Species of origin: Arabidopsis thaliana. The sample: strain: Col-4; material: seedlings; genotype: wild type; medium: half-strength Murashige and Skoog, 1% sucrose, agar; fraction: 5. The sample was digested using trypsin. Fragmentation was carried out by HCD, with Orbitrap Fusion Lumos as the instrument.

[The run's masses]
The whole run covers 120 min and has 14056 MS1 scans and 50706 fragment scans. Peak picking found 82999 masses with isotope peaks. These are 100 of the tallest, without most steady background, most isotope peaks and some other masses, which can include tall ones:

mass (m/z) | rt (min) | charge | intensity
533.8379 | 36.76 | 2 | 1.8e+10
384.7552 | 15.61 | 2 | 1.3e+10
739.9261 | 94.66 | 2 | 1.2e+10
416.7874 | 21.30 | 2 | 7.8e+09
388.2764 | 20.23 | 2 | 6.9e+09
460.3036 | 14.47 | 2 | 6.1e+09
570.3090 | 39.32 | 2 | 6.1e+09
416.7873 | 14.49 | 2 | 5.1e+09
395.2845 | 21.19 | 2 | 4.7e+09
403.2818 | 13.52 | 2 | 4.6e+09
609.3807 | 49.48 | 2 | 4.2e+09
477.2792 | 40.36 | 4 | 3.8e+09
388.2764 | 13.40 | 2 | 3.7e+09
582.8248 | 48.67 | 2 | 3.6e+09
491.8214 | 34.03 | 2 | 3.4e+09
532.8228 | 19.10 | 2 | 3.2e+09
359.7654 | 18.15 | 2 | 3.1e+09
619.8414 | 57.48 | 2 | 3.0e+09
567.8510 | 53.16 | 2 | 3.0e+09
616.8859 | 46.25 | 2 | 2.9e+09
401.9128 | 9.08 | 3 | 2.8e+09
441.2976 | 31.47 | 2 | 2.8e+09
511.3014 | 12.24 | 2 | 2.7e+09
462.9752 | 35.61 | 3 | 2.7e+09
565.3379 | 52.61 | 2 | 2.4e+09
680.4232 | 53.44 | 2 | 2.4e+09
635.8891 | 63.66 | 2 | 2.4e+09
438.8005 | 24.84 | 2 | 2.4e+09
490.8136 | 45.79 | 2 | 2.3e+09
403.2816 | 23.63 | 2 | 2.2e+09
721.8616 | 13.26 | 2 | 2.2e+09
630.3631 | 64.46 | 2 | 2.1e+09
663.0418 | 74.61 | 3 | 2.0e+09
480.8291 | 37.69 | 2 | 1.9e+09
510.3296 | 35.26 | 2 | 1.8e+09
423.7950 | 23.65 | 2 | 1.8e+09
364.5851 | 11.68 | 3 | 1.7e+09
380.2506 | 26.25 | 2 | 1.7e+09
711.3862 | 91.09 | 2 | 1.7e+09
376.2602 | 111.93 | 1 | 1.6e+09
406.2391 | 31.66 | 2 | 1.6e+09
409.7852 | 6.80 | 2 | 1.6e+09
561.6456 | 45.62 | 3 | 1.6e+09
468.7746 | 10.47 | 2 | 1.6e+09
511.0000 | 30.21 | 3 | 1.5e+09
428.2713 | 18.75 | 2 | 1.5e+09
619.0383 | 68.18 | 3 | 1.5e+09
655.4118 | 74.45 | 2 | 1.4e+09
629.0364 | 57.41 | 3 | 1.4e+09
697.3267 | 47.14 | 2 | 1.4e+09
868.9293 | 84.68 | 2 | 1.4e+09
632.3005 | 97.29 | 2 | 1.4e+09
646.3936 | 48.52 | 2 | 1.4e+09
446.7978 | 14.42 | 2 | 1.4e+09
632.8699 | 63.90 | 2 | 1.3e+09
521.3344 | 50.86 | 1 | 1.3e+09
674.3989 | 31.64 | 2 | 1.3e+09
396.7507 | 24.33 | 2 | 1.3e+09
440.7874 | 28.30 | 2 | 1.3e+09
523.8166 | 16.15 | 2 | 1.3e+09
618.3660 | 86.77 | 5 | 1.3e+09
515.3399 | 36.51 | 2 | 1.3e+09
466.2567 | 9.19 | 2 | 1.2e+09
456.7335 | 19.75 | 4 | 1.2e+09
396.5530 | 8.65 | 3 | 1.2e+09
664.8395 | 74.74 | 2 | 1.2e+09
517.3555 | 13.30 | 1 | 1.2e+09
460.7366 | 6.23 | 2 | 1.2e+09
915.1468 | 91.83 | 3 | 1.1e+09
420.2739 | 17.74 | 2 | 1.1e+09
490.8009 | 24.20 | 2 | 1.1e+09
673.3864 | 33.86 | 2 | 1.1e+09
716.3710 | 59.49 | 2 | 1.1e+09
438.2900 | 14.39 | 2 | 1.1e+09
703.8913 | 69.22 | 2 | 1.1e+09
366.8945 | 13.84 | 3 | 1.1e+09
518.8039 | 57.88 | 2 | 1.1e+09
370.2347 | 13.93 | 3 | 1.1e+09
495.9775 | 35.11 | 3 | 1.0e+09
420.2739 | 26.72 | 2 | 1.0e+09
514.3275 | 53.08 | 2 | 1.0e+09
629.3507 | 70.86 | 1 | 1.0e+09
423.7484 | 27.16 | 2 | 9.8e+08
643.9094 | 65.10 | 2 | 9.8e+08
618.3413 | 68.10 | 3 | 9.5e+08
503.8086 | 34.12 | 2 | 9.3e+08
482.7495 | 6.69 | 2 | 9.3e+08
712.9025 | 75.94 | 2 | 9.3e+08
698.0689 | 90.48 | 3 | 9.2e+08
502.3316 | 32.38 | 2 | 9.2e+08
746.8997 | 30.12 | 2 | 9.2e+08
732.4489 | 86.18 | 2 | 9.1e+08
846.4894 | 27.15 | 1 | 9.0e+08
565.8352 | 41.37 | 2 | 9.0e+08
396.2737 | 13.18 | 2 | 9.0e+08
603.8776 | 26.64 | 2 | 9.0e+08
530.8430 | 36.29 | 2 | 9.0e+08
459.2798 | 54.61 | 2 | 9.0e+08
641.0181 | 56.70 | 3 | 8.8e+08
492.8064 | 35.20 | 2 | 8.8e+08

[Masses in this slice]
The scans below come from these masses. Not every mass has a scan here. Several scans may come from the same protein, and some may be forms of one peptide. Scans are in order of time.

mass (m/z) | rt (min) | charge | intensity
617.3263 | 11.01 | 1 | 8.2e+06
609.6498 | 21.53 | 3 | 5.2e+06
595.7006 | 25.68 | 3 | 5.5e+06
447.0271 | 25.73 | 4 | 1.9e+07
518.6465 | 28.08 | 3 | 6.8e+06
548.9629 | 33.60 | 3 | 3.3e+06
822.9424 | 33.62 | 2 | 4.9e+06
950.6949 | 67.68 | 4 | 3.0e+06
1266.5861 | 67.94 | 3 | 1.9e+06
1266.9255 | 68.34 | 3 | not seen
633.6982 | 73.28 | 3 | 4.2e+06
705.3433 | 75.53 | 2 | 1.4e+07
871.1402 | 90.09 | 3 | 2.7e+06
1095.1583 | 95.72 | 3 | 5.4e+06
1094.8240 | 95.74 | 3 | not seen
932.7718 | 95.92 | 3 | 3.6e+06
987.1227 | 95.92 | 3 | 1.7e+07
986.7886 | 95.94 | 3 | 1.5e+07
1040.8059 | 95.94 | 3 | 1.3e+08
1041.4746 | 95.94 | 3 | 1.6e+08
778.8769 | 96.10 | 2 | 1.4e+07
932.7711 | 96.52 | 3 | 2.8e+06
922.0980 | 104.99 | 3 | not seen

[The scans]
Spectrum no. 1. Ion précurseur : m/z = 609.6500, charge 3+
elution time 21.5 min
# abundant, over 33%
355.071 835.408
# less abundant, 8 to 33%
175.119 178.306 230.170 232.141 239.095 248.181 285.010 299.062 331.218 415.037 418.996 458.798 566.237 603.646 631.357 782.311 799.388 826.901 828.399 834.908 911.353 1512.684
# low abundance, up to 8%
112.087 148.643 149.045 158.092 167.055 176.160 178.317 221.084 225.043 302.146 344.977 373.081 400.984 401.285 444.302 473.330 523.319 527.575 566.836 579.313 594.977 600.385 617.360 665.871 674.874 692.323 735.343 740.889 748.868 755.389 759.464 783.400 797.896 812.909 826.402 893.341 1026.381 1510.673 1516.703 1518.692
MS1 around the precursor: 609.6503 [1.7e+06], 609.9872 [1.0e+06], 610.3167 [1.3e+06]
Proposed peptide: (tmt)-TIK(tmt)DESESC(cam)GSR (almost certain, 99%)
Source protein: Serine/threonine-protein kinase STY8 (STY8, O22558)
Labelled peaks:
112.09,imm. R-NH3
158.09,y1-NH3
175.12,y1
230.17,cleaved tag
302.15,y3-NH3
331.22,b1
401.29,b3++
444.30,b2
458.80,b4++
523.32,b5++
566.24,y5
566.84,b6++
603.65,precursor-H2O+++
631.36,b7++
665.87,b8-H2O++
674.87,b8++
692.32,y10++
748.87,y11++
782.31,y7
783.40,b10++
893.34,y8-H2O
911.35,y8
1026.38,y9

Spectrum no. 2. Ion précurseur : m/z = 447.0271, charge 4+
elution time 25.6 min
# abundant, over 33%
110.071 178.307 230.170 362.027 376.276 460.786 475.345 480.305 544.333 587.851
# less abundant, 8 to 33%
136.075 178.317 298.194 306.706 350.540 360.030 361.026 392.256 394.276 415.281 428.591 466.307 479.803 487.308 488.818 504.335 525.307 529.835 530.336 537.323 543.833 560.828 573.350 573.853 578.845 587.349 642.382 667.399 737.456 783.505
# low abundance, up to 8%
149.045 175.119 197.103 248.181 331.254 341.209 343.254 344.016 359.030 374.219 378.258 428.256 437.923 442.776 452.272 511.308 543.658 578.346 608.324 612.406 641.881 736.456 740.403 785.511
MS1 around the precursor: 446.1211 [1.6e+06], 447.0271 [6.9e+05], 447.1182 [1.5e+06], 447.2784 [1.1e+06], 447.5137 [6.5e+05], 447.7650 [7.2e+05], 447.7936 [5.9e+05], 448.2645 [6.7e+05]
Proposed peptide: (tmt)-IK(tmt)EEQSHVK(tmt) (almost certain, 99%)
Source protein: OVARIAN TUMOR DOMAIN-containing deubiquitinating enzyme 5 (OTU5, Q9LYC7)
Labelled peaks:
110.07,imm. H
230.17,cleaved tag
298.19,y3-NH3++
306.71,y3++
343.25,b1
376.28,y1
415.28,b3++
475.35,y2
479.80,b4++
543.83,b5++
578.35,b6-H2O++
587.35,b6++
612.41,y3

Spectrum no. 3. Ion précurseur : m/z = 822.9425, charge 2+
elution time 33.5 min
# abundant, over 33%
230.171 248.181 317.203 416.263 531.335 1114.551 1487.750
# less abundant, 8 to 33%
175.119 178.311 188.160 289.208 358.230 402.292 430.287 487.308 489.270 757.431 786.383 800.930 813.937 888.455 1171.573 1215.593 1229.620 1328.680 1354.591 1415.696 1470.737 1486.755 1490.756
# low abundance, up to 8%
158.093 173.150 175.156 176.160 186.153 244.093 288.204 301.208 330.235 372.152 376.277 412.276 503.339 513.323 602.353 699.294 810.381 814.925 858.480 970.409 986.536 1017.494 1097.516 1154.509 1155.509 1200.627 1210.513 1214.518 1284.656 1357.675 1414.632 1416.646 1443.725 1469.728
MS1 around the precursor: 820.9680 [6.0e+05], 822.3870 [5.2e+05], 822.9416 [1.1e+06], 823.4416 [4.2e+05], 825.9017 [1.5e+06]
Proposed peptide: (tmt)-SITPETQQDQIR (almost certain, 99%)
Source protein: Histone deacetylase 19 (HDA19, O22446)
Labelled peaks:
158.09,y1-NH3
175.12,y1
230.17,cleaved tag
244.09,internal-QD
288.20,y2
289.21,a1
317.20,b1
372.15,internal-QQD
402.29,a2
412.28,b2-H2O
416.26,y3
430.29,b2
503.34,a3
513.32,b3-H2O
531.34,b3
699.29,internal-PETQQD
757.43,b5
813.94,precursor-H2O++
858.48,b6
888.46,y7
986.54,b7
1017.49,y8
1097.52,y9-NH3
1114.55,y9
1215.59,y10
1229.62,b9
1328.68,y11
1357.68,b10

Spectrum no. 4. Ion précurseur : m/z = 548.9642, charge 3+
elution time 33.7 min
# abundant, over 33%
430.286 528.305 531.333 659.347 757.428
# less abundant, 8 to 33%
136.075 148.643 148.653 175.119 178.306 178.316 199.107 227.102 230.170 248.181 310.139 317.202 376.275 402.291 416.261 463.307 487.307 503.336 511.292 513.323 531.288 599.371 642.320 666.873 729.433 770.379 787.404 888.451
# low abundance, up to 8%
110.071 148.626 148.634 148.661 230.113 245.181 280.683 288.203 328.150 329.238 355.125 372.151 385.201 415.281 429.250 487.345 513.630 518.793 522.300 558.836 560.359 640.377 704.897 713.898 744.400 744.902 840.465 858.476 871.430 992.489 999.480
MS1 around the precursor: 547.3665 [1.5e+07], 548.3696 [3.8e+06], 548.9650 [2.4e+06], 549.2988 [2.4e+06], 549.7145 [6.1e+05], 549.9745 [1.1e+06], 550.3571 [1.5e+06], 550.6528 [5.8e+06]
The same neutral mass as scan 3, at another charge and at about the same time. Shared peaks include scan 3's b2, b3, b5, b6, y1, y2, y3 and y7.
Proposed peptide: (tmt)-SITPETQQDQIR (almost certain, 99%)
Source protein: Histone deacetylase 19 (HDA19, O22446)
Labelled peaks:
175.12,y1
199.11,internal-TP
227.10,internal-PE
230.11,internal-TQ
230.17,cleaved tag
288.20,y2
310.14,internal-TPE-H2O
317.20,b1
328.15,internal-TPE
372.15,internal-QQD
385.20,y6-H2O++
402.29,a2
416.26,y3
430.29,b2
503.34,a3
513.32,b3-H2O
531.29,y4
531.33,b3
642.32,y5-NH3
659.35,y5
729.43,a5
757.43,b5
770.38,y6-NH3
787.40,y6
840.47,b6-H2O
858.48,b6
871.43,y7-NH3
888.45,y7
999.48,y8-H2O

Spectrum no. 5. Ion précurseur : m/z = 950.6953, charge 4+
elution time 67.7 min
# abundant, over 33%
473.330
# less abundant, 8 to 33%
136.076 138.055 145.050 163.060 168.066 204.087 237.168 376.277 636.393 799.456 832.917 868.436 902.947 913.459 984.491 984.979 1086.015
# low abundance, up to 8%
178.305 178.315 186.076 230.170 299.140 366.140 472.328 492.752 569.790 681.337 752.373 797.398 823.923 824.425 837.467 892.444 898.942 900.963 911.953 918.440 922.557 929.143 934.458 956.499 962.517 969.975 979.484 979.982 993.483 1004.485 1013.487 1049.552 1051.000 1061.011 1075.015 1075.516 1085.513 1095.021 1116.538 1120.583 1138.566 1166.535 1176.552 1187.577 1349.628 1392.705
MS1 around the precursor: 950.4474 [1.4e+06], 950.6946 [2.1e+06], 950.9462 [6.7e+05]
Proposed peptide: not identified

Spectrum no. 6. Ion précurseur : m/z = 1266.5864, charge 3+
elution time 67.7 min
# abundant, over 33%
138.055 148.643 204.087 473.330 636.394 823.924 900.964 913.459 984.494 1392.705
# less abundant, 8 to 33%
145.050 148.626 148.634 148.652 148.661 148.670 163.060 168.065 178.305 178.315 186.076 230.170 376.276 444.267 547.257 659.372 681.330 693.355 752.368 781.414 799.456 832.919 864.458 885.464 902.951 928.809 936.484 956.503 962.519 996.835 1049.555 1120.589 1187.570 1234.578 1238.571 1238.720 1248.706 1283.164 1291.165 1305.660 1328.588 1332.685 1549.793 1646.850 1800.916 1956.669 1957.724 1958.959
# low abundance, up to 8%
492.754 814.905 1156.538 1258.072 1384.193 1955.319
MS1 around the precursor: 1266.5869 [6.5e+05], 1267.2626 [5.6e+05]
Proposed peptide: (tmt)-N(HexNAc2Hex5)ATGHAPGPPFNAASYYYPK(tmt) (highly likely, 90%)
Source protein: Myrosinase 1 (TGG1, P37702)
Labelled peaks:
138.06,HexNAc fragment
168.07,HexNAc-2H2O
186.08,HexNAc-H2O
204.09,HexNAc
230.17,cleaved tag
376.28,y1
473.33,y2
636.39,y3
693.36,b5-NH3
781.41,b6
799.46,y4
823.92,y12++
900.96,y14++
928.81,Y1+++
936.48,y15++
962.52,y5
1049.56,y6
1120.59,y7
1291.17,Y0++
1305.66,y9
1392.71,Y1++
1549.79,y11
1646.85,y12
1800.92,y14

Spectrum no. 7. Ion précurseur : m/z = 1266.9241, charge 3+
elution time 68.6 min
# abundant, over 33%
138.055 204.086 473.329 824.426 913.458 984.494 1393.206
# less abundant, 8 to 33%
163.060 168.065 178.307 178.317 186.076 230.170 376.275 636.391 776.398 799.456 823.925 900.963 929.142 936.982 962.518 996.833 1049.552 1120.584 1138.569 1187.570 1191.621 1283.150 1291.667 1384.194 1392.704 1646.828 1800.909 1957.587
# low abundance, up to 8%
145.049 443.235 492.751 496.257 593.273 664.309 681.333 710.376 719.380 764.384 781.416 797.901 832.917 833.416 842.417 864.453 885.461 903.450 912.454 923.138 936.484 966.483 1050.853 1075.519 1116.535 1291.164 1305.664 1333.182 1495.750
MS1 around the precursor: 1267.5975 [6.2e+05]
Proposed peptide: (tmt)-N(HexNAc2Hex5)ATGHAPGPPFNAASYYYPK(tmt) selected as M+1 (highly likely, 90%)
Source protein: Myrosinase 1 (TGG1, P37702)
Labelled peaks:
138.06,HexNAc fragment
168.07,HexNAc-2H2O
186.08,HexNAc-H2O
204.09,HexNAc
230.17,cleaved tag
376.28,y1
473.33,y2
496.26,internal-PGPPF
636.39,y3
710.38,b5
764.38,b6-NH3
781.42,b6
799.46,y4
823.93,y12++
824.43,y12++ 13C
900.96,y14++
936.48,y15++
936.98,y15++ 13C
962.52,y5
1049.55,y6
1075.52,y18-NH3++
1120.58,y7
1191.62,y8
1291.16,Y0++
1291.67,Y0++ 13C
1305.66,y9
1392.70,Y1++
1393.21,Y1++ 13C
1646.83,y12
1800.91,y14

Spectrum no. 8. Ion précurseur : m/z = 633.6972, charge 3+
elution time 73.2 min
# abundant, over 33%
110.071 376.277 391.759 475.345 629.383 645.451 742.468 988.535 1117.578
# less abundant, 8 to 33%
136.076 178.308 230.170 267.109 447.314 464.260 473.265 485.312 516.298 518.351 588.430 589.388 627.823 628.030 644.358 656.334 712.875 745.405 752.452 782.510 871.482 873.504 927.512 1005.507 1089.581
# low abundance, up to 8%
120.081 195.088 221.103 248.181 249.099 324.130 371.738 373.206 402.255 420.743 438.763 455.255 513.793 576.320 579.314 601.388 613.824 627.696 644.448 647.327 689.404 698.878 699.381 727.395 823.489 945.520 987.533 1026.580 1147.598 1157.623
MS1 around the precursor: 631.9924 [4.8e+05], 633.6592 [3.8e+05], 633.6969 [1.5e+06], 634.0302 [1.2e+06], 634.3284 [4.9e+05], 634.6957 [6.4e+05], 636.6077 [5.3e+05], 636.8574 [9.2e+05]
Proposed peptide: (tmt)-TANLLMDEHGLVK(tmt) (almost certain, 99%)
Source protein: Serine/threonine-protein kinase STY8 (STY8, O22558)
Labelled peaks:
110.07,imm. H
195.09,internal-HG
230.17,cleaved tag
249.10,internal-EH-H2O
267.11,internal-EH
324.13,internal-EHG
376.28,y1
391.76,y5++
402.26,b2
475.35,y2
513.79,y7++
516.30,b3
579.31,y8++
588.43,y3
601.39,a4
627.70,precursor-H2O+++
627.82,b9++
628.03,precursor-H2O+++ 13C
629.38,b4
645.45,y4
647.33,b10-H2O++
656.33,b10++
712.88,b11++
742.47,b5
782.51,y5
873.50,b6
988.54,b7
1026.58,y7
1089.58,a8
1117.58,b8
1157.62,y8
Further peaks fit a co-eluting peptide: (tmt)-AGAGSATLSMAYAAAK(tmt), charge 3, m/z 633.69; its peaks: y2 447.31, y3 518.35, y4 589.39, b6 644.36, b7 745.41, y5 752.45, y6 823.49, b9 945.52, b11 1147.60

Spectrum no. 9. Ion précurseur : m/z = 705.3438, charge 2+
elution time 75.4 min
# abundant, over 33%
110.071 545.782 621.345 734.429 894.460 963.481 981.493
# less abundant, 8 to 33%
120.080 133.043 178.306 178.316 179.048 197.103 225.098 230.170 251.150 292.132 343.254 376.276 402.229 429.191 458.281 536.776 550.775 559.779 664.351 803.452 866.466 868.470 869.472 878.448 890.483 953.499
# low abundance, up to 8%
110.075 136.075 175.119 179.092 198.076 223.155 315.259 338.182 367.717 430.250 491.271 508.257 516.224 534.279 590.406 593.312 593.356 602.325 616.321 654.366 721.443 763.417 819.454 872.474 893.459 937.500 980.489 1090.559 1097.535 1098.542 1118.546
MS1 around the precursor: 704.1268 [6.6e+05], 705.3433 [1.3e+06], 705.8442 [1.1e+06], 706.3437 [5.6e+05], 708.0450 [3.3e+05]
Proposed peptide: (tmt)-IDYLC(cam)SHLC(cam) (almost certain, 99%)
Source protein: Myrosinase 1 (TGG1, P37702) (or a close relative)
Labelled peaks:
110.07,imm. H
133.04,imm. C(cam)
136.08,imm. Y
179.05,y1
197.10,internal-SH-CO
223.16,internal-HL-CO
225.10,internal-SH
230.17,cleaved tag
251.15,internal-HL
292.13,y2
315.26,a1
338.18,internal-SHL
343.25,b1
429.19,y3
458.28,b2
516.22,y4
550.78,b7-H2O++
559.78,b7++
593.36,a3
616.32,b8++
621.35,b3
734.43,b4
866.47,a5
894.46,b5
953.50,a6
963.48,b6-H2O
981.49,b6
1090.56,a7
1118.55,b7

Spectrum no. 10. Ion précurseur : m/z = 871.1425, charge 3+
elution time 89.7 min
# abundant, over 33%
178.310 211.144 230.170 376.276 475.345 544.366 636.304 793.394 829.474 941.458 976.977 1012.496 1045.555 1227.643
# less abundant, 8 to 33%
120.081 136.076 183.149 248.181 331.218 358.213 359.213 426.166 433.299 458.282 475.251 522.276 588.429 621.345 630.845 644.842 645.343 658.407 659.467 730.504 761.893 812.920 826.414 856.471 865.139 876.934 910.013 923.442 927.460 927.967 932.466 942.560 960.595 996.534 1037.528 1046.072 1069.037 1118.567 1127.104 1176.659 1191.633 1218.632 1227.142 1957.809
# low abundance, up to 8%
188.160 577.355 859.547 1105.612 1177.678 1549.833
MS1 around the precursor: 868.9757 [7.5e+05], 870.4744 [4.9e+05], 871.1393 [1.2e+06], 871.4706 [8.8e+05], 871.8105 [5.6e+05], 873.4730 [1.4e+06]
Proposed peptide: (tmt)-EYVGDRLPEFSETEAALVK(tmt) (almost certain, 99%)
Source protein: Myrosinase 1 (TGG1, P37702)
Labelled peaks:
120.08,imm. F
136.08,imm. Y
183.15,internal-LP-CO
211.14,internal-LP
230.17,cleaved tag
331.22,a1
359.21,b1
376.28,y1
475.25,b6++
475.35,y2
522.28,b2
588.43,y3
621.35,b3
644.84,b9++
645.34,b9++ 13C
659.47,y4
730.50,y5
761.89,b11++
793.39,b5
826.41,b12++
859.55,y6
865.14,precursor-H2O+++
876.93,b13++
910.01,y14++
932.47,b6-NH3
941.46,b14++
960.60,y7
976.98,b15++
1012.50,b16++
1069.04,b17++
1118.57,b18++
1127.10,y18++
1176.66,y9
1549.83,y12

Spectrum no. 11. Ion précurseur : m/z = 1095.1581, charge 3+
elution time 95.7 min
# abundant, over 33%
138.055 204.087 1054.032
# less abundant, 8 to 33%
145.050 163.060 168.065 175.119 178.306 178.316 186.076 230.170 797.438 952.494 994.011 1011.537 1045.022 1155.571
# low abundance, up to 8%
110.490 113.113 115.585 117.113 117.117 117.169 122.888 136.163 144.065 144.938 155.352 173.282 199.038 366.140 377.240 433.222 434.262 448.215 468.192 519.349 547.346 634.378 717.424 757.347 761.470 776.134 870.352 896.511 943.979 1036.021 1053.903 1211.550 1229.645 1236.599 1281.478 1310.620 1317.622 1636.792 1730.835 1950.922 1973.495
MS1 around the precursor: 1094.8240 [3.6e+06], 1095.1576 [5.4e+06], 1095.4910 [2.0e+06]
Proposed peptide: (tmt)-FGLSYVDFAN(HexNAc2Hex6)ITGDR selected as M+1 (highly likely, 90%)
Source protein: Myrosinase 1 (TGG1, P37702)
Labelled peaks:
138.06,HexNAc fragment
144.07,HexNAc fragment
168.07,HexNAc-2H2O
175.12,y1
186.08,HexNAc-H2O
204.09,HexNAc
230.17,cleaved tag
366.14,HexHexNAc
377.24,b1
434.26,b2
448.22,y4
519.35,a3
547.35,b3
634.38,b4
797.44,b5
896.51,b6
952.49,Y0++
1011.54,b7
1054.03,Y1++
1155.57,Y2++
1229.65,b9
1236.60,Y3++
1317.62,Y4++

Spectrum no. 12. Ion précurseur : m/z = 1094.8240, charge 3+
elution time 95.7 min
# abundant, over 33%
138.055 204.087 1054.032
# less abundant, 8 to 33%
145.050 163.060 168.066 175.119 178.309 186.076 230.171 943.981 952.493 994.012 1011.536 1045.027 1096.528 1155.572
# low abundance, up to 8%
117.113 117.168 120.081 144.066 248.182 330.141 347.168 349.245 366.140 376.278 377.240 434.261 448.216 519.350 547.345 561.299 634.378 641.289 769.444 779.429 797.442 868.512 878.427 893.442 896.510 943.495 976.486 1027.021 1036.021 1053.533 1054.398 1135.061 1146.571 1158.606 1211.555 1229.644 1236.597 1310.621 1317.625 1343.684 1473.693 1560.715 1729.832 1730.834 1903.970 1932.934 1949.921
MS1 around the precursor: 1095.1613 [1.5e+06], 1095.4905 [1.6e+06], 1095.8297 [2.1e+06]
Proposed peptide: (tmt)-FGLSYVDFAN(HexNAc2Hex6)ITGDR (highly likely, 90%)
Source protein: Myrosinase 1 (TGG1, P37702)
Labelled peaks:
120.08,imm. F
138.06,HexNAc fragment
144.07,HexNAc fragment
168.07,HexNAc-2H2O
175.12,y1
186.08,HexNAc-H2O
204.09,HexNAc
230.17,cleaved tag
330.14,y3-NH3
347.17,y3
349.25,a1
366.14,HexHexNAc
377.24,b1
434.26,b2
448.22,y4
519.35,a3
547.35,b3
561.30,y5
634.38,b4
769.44,a5
779.43,b5-H2O
797.44,b5
868.51,a6
893.44,y8
896.51,b6
952.49,Y0++
1011.54,b7
1054.03,Y1++
1155.57,Y2++
1158.61,b8
1229.64,b9
1236.60,Y3++
1317.63,Y4++
1343.68,b10
1903.97,Y0

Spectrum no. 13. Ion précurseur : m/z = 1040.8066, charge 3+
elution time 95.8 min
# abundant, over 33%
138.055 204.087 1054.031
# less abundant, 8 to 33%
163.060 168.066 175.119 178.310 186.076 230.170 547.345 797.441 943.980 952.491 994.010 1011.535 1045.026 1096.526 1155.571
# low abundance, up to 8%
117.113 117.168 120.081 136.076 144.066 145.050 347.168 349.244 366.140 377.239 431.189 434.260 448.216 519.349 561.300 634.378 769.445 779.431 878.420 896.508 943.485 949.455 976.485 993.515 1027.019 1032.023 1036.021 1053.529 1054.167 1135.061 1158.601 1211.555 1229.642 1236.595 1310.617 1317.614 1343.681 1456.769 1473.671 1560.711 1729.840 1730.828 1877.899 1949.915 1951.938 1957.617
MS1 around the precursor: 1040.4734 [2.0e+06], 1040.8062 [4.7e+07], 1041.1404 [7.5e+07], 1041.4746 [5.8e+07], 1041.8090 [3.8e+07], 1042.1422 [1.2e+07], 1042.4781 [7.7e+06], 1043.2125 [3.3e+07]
Proposed peptide: (tmt)-FGLSYVDFAN(HexNAc2Hex5)ITGDR (highly likely, 90%)
Source protein: Myrosinase 1 (TGG1, P37702)
Labelled peaks:
120.08,imm. F
136.08,imm. Y
138.06,HexNAc fragment
144.07,HexNAc fragment
168.07,HexNAc-2H2O
175.12,y1
186.08,HexNAc-H2O
204.09,HexNAc
230.17,cleaved tag
347.17,y3
349.24,a1
366.14,HexHexNAc
377.24,b1
431.19,y4-NH3
434.26,b2
448.22,y4
519.35,a3
547.35,b3
561.30,y5
634.38,b4
769.45,a5
779.43,b5-H2O
797.44,b5
896.51,b6
952.49,Y0++
1011.54,b7
1054.03,Y1++
1155.57,Y2++
1158.60,b8
1229.64,b9
1236.60,Y3++
1317.61,Y4++
1343.68,b10
1456.77,b11
1560.71,precursor++

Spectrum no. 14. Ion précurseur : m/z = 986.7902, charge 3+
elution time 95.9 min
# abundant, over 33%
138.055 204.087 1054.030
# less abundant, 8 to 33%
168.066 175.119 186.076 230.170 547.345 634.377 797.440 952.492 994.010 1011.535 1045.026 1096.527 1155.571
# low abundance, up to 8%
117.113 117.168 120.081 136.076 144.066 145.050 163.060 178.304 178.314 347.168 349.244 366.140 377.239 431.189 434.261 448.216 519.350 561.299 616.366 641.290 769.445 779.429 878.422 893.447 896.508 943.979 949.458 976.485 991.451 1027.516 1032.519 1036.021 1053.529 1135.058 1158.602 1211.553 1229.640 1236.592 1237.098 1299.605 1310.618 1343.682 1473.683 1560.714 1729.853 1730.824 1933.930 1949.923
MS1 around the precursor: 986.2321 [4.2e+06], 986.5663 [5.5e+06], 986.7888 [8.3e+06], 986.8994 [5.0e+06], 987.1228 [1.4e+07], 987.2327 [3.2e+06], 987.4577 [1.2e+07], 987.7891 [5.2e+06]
Proposed peptide: (tmt)-FGLSYVDFAN(HexNAc2Hex4)ITGDR (highly likely, 90%)
Source protein: Myrosinase 1 (TGG1, P37702)
Labelled peaks:
120.08,imm. F
136.08,imm. Y
138.06,HexNAc fragment
144.07,HexNAc fragment
168.07,HexNAc-2H2O
175.12,y1
186.08,HexNAc-H2O
204.09,HexNAc
230.17,cleaved tag
347.17,y3
349.24,a1
366.14,HexHexNAc
377.24,b1
431.19,y4-NH3
434.26,b2
448.22,y4
519.35,a3
547.35,b3
561.30,y5
616.37,b4-H2O
634.38,b4
769.45,a5
779.43,b5-H2O
797.44,b5
893.45,y8
896.51,b6
952.49,Y0++
991.45,y9-NH3
1011.54,b7
1054.03,Y1++
1155.57,Y2++
1158.60,b8
1229.64,b9
1236.59,Y3++
1237.10,Y3++ 13C
1343.68,b10
1729.85,b14

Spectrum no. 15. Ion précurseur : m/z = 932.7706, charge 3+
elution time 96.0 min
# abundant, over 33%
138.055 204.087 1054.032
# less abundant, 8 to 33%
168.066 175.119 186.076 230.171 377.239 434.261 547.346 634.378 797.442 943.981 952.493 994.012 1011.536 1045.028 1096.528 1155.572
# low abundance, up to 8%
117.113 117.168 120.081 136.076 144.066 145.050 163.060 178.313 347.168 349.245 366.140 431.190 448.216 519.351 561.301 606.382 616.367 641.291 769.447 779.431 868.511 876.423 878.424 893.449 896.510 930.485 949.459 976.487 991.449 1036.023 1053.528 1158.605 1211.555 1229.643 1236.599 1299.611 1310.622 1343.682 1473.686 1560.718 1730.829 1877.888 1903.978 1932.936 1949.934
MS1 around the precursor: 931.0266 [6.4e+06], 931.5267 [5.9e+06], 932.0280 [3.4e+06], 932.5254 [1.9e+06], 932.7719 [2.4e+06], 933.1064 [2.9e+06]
Proposed peptide: (tmt)-FGLSYVDFAN(HexNAc2Hex3)ITGDR (highly likely, 90%)
Source protein: Myrosinase 1 (TGG1, P37702)
Labelled peaks:
120.08,imm. F
136.08,imm. Y
138.06,HexNAc fragment
144.07,HexNAc fragment
168.07,HexNAc-2H2O
175.12,y1
186.08,HexNAc-H2O
204.09,HexNAc
230.17,cleaved tag
347.17,y3
349.25,a1
366.14,HexHexNAc
377.24,b1
431.19,y4-NH3
434.26,b2
448.22,y4
519.35,a3
547.35,b3
561.30,y5
606.38,a4
616.37,b4-H2O
634.38,b4
769.45,a5
779.43,b5-H2O
797.44,b5
868.51,a6
876.42,y8-NH3
893.45,y8
896.51,b6
952.49,Y0++
991.45,y9-NH3
1011.54,b7
1054.03,Y1++
1155.57,Y2++
1158.61,b8
1229.64,b9
1236.60,Y3++
1343.68,b10
1903.98,Y0

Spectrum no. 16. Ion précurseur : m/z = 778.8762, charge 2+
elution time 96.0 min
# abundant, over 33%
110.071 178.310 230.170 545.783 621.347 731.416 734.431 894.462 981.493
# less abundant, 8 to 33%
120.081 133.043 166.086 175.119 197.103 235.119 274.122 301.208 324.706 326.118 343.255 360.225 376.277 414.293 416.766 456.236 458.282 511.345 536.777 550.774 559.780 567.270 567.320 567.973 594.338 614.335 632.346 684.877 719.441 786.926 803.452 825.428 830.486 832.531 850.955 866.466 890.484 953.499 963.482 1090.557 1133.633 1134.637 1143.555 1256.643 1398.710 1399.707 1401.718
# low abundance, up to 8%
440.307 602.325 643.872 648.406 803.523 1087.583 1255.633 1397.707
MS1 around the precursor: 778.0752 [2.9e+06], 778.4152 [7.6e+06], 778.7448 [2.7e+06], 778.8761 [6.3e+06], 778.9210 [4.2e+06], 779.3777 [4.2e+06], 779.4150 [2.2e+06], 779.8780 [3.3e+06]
Against scan 9, this peptide measures about 147.06 Da heavier. Recurring here: scan 9's b1, b2, b3, b4, b5, b6 and b7++. Moved by the same mass: scan 9's y1 to 326.12 (y2 here).
Proposed peptide: (tmt)-IDYLC(cam)SHLC(cam)F (almost certain, 99%)
Source protein: Myrosinase 1 (TGG1, P37702) (or a close relative)
Labelled peaks:
110.07,imm. H
120.08,imm. F
133.04,imm. C(cam)
166.09,y1
230.17,cleaved tag
326.12,y2
343.26,b1
458.28,b2
550.77,b7-H2O++
559.78,b7++
621.35,b3
734.43,b4
866.47,a5
894.46,b5
953.50,a6
963.48,b6-H2O
981.49,b6

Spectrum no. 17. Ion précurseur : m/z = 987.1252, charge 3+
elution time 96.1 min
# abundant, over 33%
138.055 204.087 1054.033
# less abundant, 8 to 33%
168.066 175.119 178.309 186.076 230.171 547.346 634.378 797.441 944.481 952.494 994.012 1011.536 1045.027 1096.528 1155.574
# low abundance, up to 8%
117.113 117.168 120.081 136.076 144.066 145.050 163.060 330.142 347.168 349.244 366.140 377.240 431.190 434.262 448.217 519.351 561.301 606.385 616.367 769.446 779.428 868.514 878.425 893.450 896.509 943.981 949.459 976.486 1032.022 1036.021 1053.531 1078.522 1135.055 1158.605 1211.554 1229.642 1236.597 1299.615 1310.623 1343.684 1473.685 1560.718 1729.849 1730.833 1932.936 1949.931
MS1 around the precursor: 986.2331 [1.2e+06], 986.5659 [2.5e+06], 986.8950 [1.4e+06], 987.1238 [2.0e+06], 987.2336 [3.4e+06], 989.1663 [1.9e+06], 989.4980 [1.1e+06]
Proposed peptide: (tmt)-FGLSYVDFAN(HexNAc2Hex4)ITGDR selected as M+1 (highly likely, 90%)
Source protein: Myrosinase 1 (TGG1, P37702)
Labelled peaks:
120.08,imm. F
136.08,imm. Y
138.06,HexNAc fragment
144.07,HexNAc fragment
168.07,HexNAc-2H2O
175.12,y1
186.08,HexNAc-H2O
204.09,HexNAc
230.17,cleaved tag
330.14,y3-NH3
347.17,y3
349.24,a1
366.14,HexHexNAc
377.24,b1
431.19,y4-NH3
434.26,b2
448.22,y4
519.35,a3
547.35,b3
561.30,y5
606.39,a4
616.37,b4-H2O
634.38,b4
769.45,a5
779.43,b5-H2O
797.44,b5
868.51,a6
893.45,y8
896.51,b6
952.49,Y0++
1011.54,b7
1054.03,Y1++
1155.57,Y2++
1158.61,b8
1229.64,b9
1236.60,Y3++
1343.68,b10

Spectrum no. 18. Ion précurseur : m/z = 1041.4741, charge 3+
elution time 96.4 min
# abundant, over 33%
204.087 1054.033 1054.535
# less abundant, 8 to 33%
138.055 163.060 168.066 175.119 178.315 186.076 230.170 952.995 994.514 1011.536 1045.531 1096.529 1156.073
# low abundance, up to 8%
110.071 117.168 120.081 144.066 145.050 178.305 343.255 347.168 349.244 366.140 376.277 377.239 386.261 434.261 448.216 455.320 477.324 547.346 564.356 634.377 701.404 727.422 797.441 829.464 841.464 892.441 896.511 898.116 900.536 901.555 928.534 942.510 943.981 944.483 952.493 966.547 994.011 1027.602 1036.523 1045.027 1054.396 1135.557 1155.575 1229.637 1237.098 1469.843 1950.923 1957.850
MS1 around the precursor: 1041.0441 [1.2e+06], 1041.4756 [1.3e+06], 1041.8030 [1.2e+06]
Proposed peptide: (tmt)-FGLSYVDFAN(HexNAc2Hex5)ITGDR selected as M+2 (highly likely, 90%)
Source protein: Myrosinase 1 (TGG1, P37702)
Labelled peaks:
120.08,imm. F
138.06,HexNAc fragment
144.07,HexNAc fragment
168.07,HexNAc-2H2O
175.12,y1
186.08,HexNAc-H2O
204.09,HexNAc
230.17,cleaved tag
347.17,y3
349.24,a1
366.14,HexHexNAc
377.24,b1
434.26,b2
448.22,y4
547.35,b3
634.38,b4
797.44,b5
896.51,b6
952.49,Y0++
953.00,Y0++ 13C
1011.54,b7
1054.03,Y1++
1054.54,Y1++ 13C
1155.58,Y2++
1156.07,Y2++ 13C
1229.64,b9

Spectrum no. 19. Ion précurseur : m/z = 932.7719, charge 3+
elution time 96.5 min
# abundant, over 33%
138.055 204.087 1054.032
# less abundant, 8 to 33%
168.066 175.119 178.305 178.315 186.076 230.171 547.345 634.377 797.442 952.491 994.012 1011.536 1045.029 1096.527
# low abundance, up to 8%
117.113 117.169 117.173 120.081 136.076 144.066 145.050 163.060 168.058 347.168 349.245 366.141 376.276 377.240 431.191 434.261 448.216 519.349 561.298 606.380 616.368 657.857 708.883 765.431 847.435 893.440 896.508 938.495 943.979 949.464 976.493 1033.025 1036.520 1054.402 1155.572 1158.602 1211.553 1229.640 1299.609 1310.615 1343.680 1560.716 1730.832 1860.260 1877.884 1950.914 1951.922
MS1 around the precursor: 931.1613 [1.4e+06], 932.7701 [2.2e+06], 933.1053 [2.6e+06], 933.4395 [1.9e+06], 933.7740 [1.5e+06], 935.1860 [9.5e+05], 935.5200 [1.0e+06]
Proposed peptide: (tmt)-FGLSYVDFAN(HexNAc2Hex3)ITGDR (highly likely, 90%)
Source protein: Myrosinase 1 (TGG1, P37702)
Labelled peaks:
120.08,imm. F
136.08,imm. Y
138.06,HexNAc fragment
144.07,HexNAc fragment
168.07,HexNAc-2H2O
175.12,y1
186.08,HexNAc-H2O
204.09,HexNAc
230.17,cleaved tag
347.17,y3
349.25,a1
366.14,HexHexNAc
377.24,b1
431.19,y4-NH3
434.26,b2
448.22,y4
519.35,a3
547.35,b3
561.30,y5
606.38,a4
616.37,b4-H2O
634.38,b4
797.44,b5
896.51,b6
952.49,Y0++
1011.54,b7
1054.03,Y1++
1155.57,Y2++
1158.60,b8
1229.64,b9
1343.68,b10

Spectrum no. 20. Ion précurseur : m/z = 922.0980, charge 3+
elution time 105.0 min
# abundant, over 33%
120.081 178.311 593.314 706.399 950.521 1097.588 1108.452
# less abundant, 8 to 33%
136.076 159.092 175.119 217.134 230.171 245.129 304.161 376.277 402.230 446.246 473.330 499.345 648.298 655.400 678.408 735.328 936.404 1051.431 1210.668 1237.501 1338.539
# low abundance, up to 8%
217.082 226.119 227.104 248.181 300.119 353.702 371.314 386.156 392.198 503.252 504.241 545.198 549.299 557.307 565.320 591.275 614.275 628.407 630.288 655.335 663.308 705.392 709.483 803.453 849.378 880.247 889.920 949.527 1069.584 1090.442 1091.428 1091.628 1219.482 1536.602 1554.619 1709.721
Proposed peptide: (tmt)-TDFLPFFLSETEGDSNSGSAEER (almost certain, 99%)
Source protein: OVARIAN TUMOR DOMAIN-containing deubiquitinating enzyme 5 (OTU5, Q9LYC7)
Labelled peaks:
120.08,imm. F
175.12,y1
217.08,internal-SE
217.13,internal-PF-CO
230.17,cleaved tag
245.13,internal-PF
304.16,y2
392.20,internal-PFF
446.25,b2
504.24,y4
565.32,a3
591.28,y5
593.31,b3
630.29,y6-H2O
648.30,y6
678.41,a4
706.40,b4
735.33,y7
803.45,b5
849.38,y8
936.40,y9
950.52,b6
1051.43,y10
1090.44,y11-H2O
1091.43,y11-NH3
1097.59,b7
1108.45,y11
1210.67,b8
1219.48,y12-H2O
1237.50,y12
1338.54,y13
1536.60,y15-H2O
1554.62,y15

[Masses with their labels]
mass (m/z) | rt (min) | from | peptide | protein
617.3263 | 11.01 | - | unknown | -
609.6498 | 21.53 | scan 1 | (tmt)-TIK(tmt)DESESC(cam)GSR | STY8
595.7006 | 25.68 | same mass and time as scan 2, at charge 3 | (tmt)-IK(tmt)EEQSHVK(tmt) | OTU5
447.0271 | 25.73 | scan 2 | (tmt)-IK(tmt)EEQSHVK(tmt) | OTU5
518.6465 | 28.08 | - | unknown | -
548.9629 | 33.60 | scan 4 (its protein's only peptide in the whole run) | (tmt)-SITPETQQDQIR | HDA19 (rests on one peptide)
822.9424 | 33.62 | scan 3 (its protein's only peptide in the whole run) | (tmt)-SITPETQQDQIR | HDA19 (rests on one peptide)
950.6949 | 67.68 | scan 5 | unknown | -
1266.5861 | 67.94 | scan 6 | (tmt)-N(HexNAc2Hex5)ATGHAPGPPFNAASYYYPK(tmt) | TGG1
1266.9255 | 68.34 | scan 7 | (tmt)-N(HexNAc2Hex5)ATGHAPGPPFNAASYYYPK(tmt) selected as M+1 | TGG1
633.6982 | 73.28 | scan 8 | (tmt)-TANLLMDEHGLVK(tmt) | STY8
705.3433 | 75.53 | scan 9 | (tmt)-IDYLC(cam)SHLC(cam) | TGG1 (or a close relative)
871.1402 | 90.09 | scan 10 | (tmt)-EYVGDRLPEFSETEAALVK(tmt) | TGG1
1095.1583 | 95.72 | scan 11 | (tmt)-FGLSYVDFAN(HexNAc2Hex6)ITGDR selected as M+1 | TGG1
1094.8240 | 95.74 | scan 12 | (tmt)-FGLSYVDFAN(HexNAc2Hex6)ITGDR | TGG1
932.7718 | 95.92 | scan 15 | (tmt)-FGLSYVDFAN(HexNAc2Hex3)ITGDR | TGG1
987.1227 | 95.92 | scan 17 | (tmt)-FGLSYVDFAN(HexNAc2Hex4)ITGDR selected as M+1 | TGG1
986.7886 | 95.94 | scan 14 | (tmt)-FGLSYVDFAN(HexNAc2Hex4)ITGDR | TGG1
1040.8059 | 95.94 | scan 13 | (tmt)-FGLSYVDFAN(HexNAc2Hex5)ITGDR | TGG1
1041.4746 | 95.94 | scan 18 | (tmt)-FGLSYVDFAN(HexNAc2Hex5)ITGDR selected as M+2 | TGG1
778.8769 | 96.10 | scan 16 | (tmt)-IDYLC(cam)SHLC(cam)F | TGG1 (or a close relative)
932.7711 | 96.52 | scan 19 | (tmt)-FGLSYVDFAN(HexNAc2Hex3)ITGDR | TGG1
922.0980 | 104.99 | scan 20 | (tmt)-TDFLPFFLSETEGDSNSGSAEER | OTU5

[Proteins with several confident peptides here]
- Scans 1 and 8: 2 peptides of Serine/threonine-protein kinase STY8 (STY8, O22558). These scans cover residues 2-13 and 410-422 of its 546 residues.
- Scans 2 and 20: 2 peptides of OVARIAN TUMOR DOMAIN-containing deubiquitinating enzyme 5 (OTU5, Q9LYC7). These scans cover residues 154-162 and 229-251 of its 332 residues.
- Scans 6, 7, 9, 10, 11, 12, 13, 14, 15, 16, 17, 18 and 19: 5 peptides of Myrosinase 1 (TGG1, P37702). These scans cover residues 319-337, 379-398, 441-450 and 484-498 of its 541 residues. 2 of the peptides could also come from a close relative.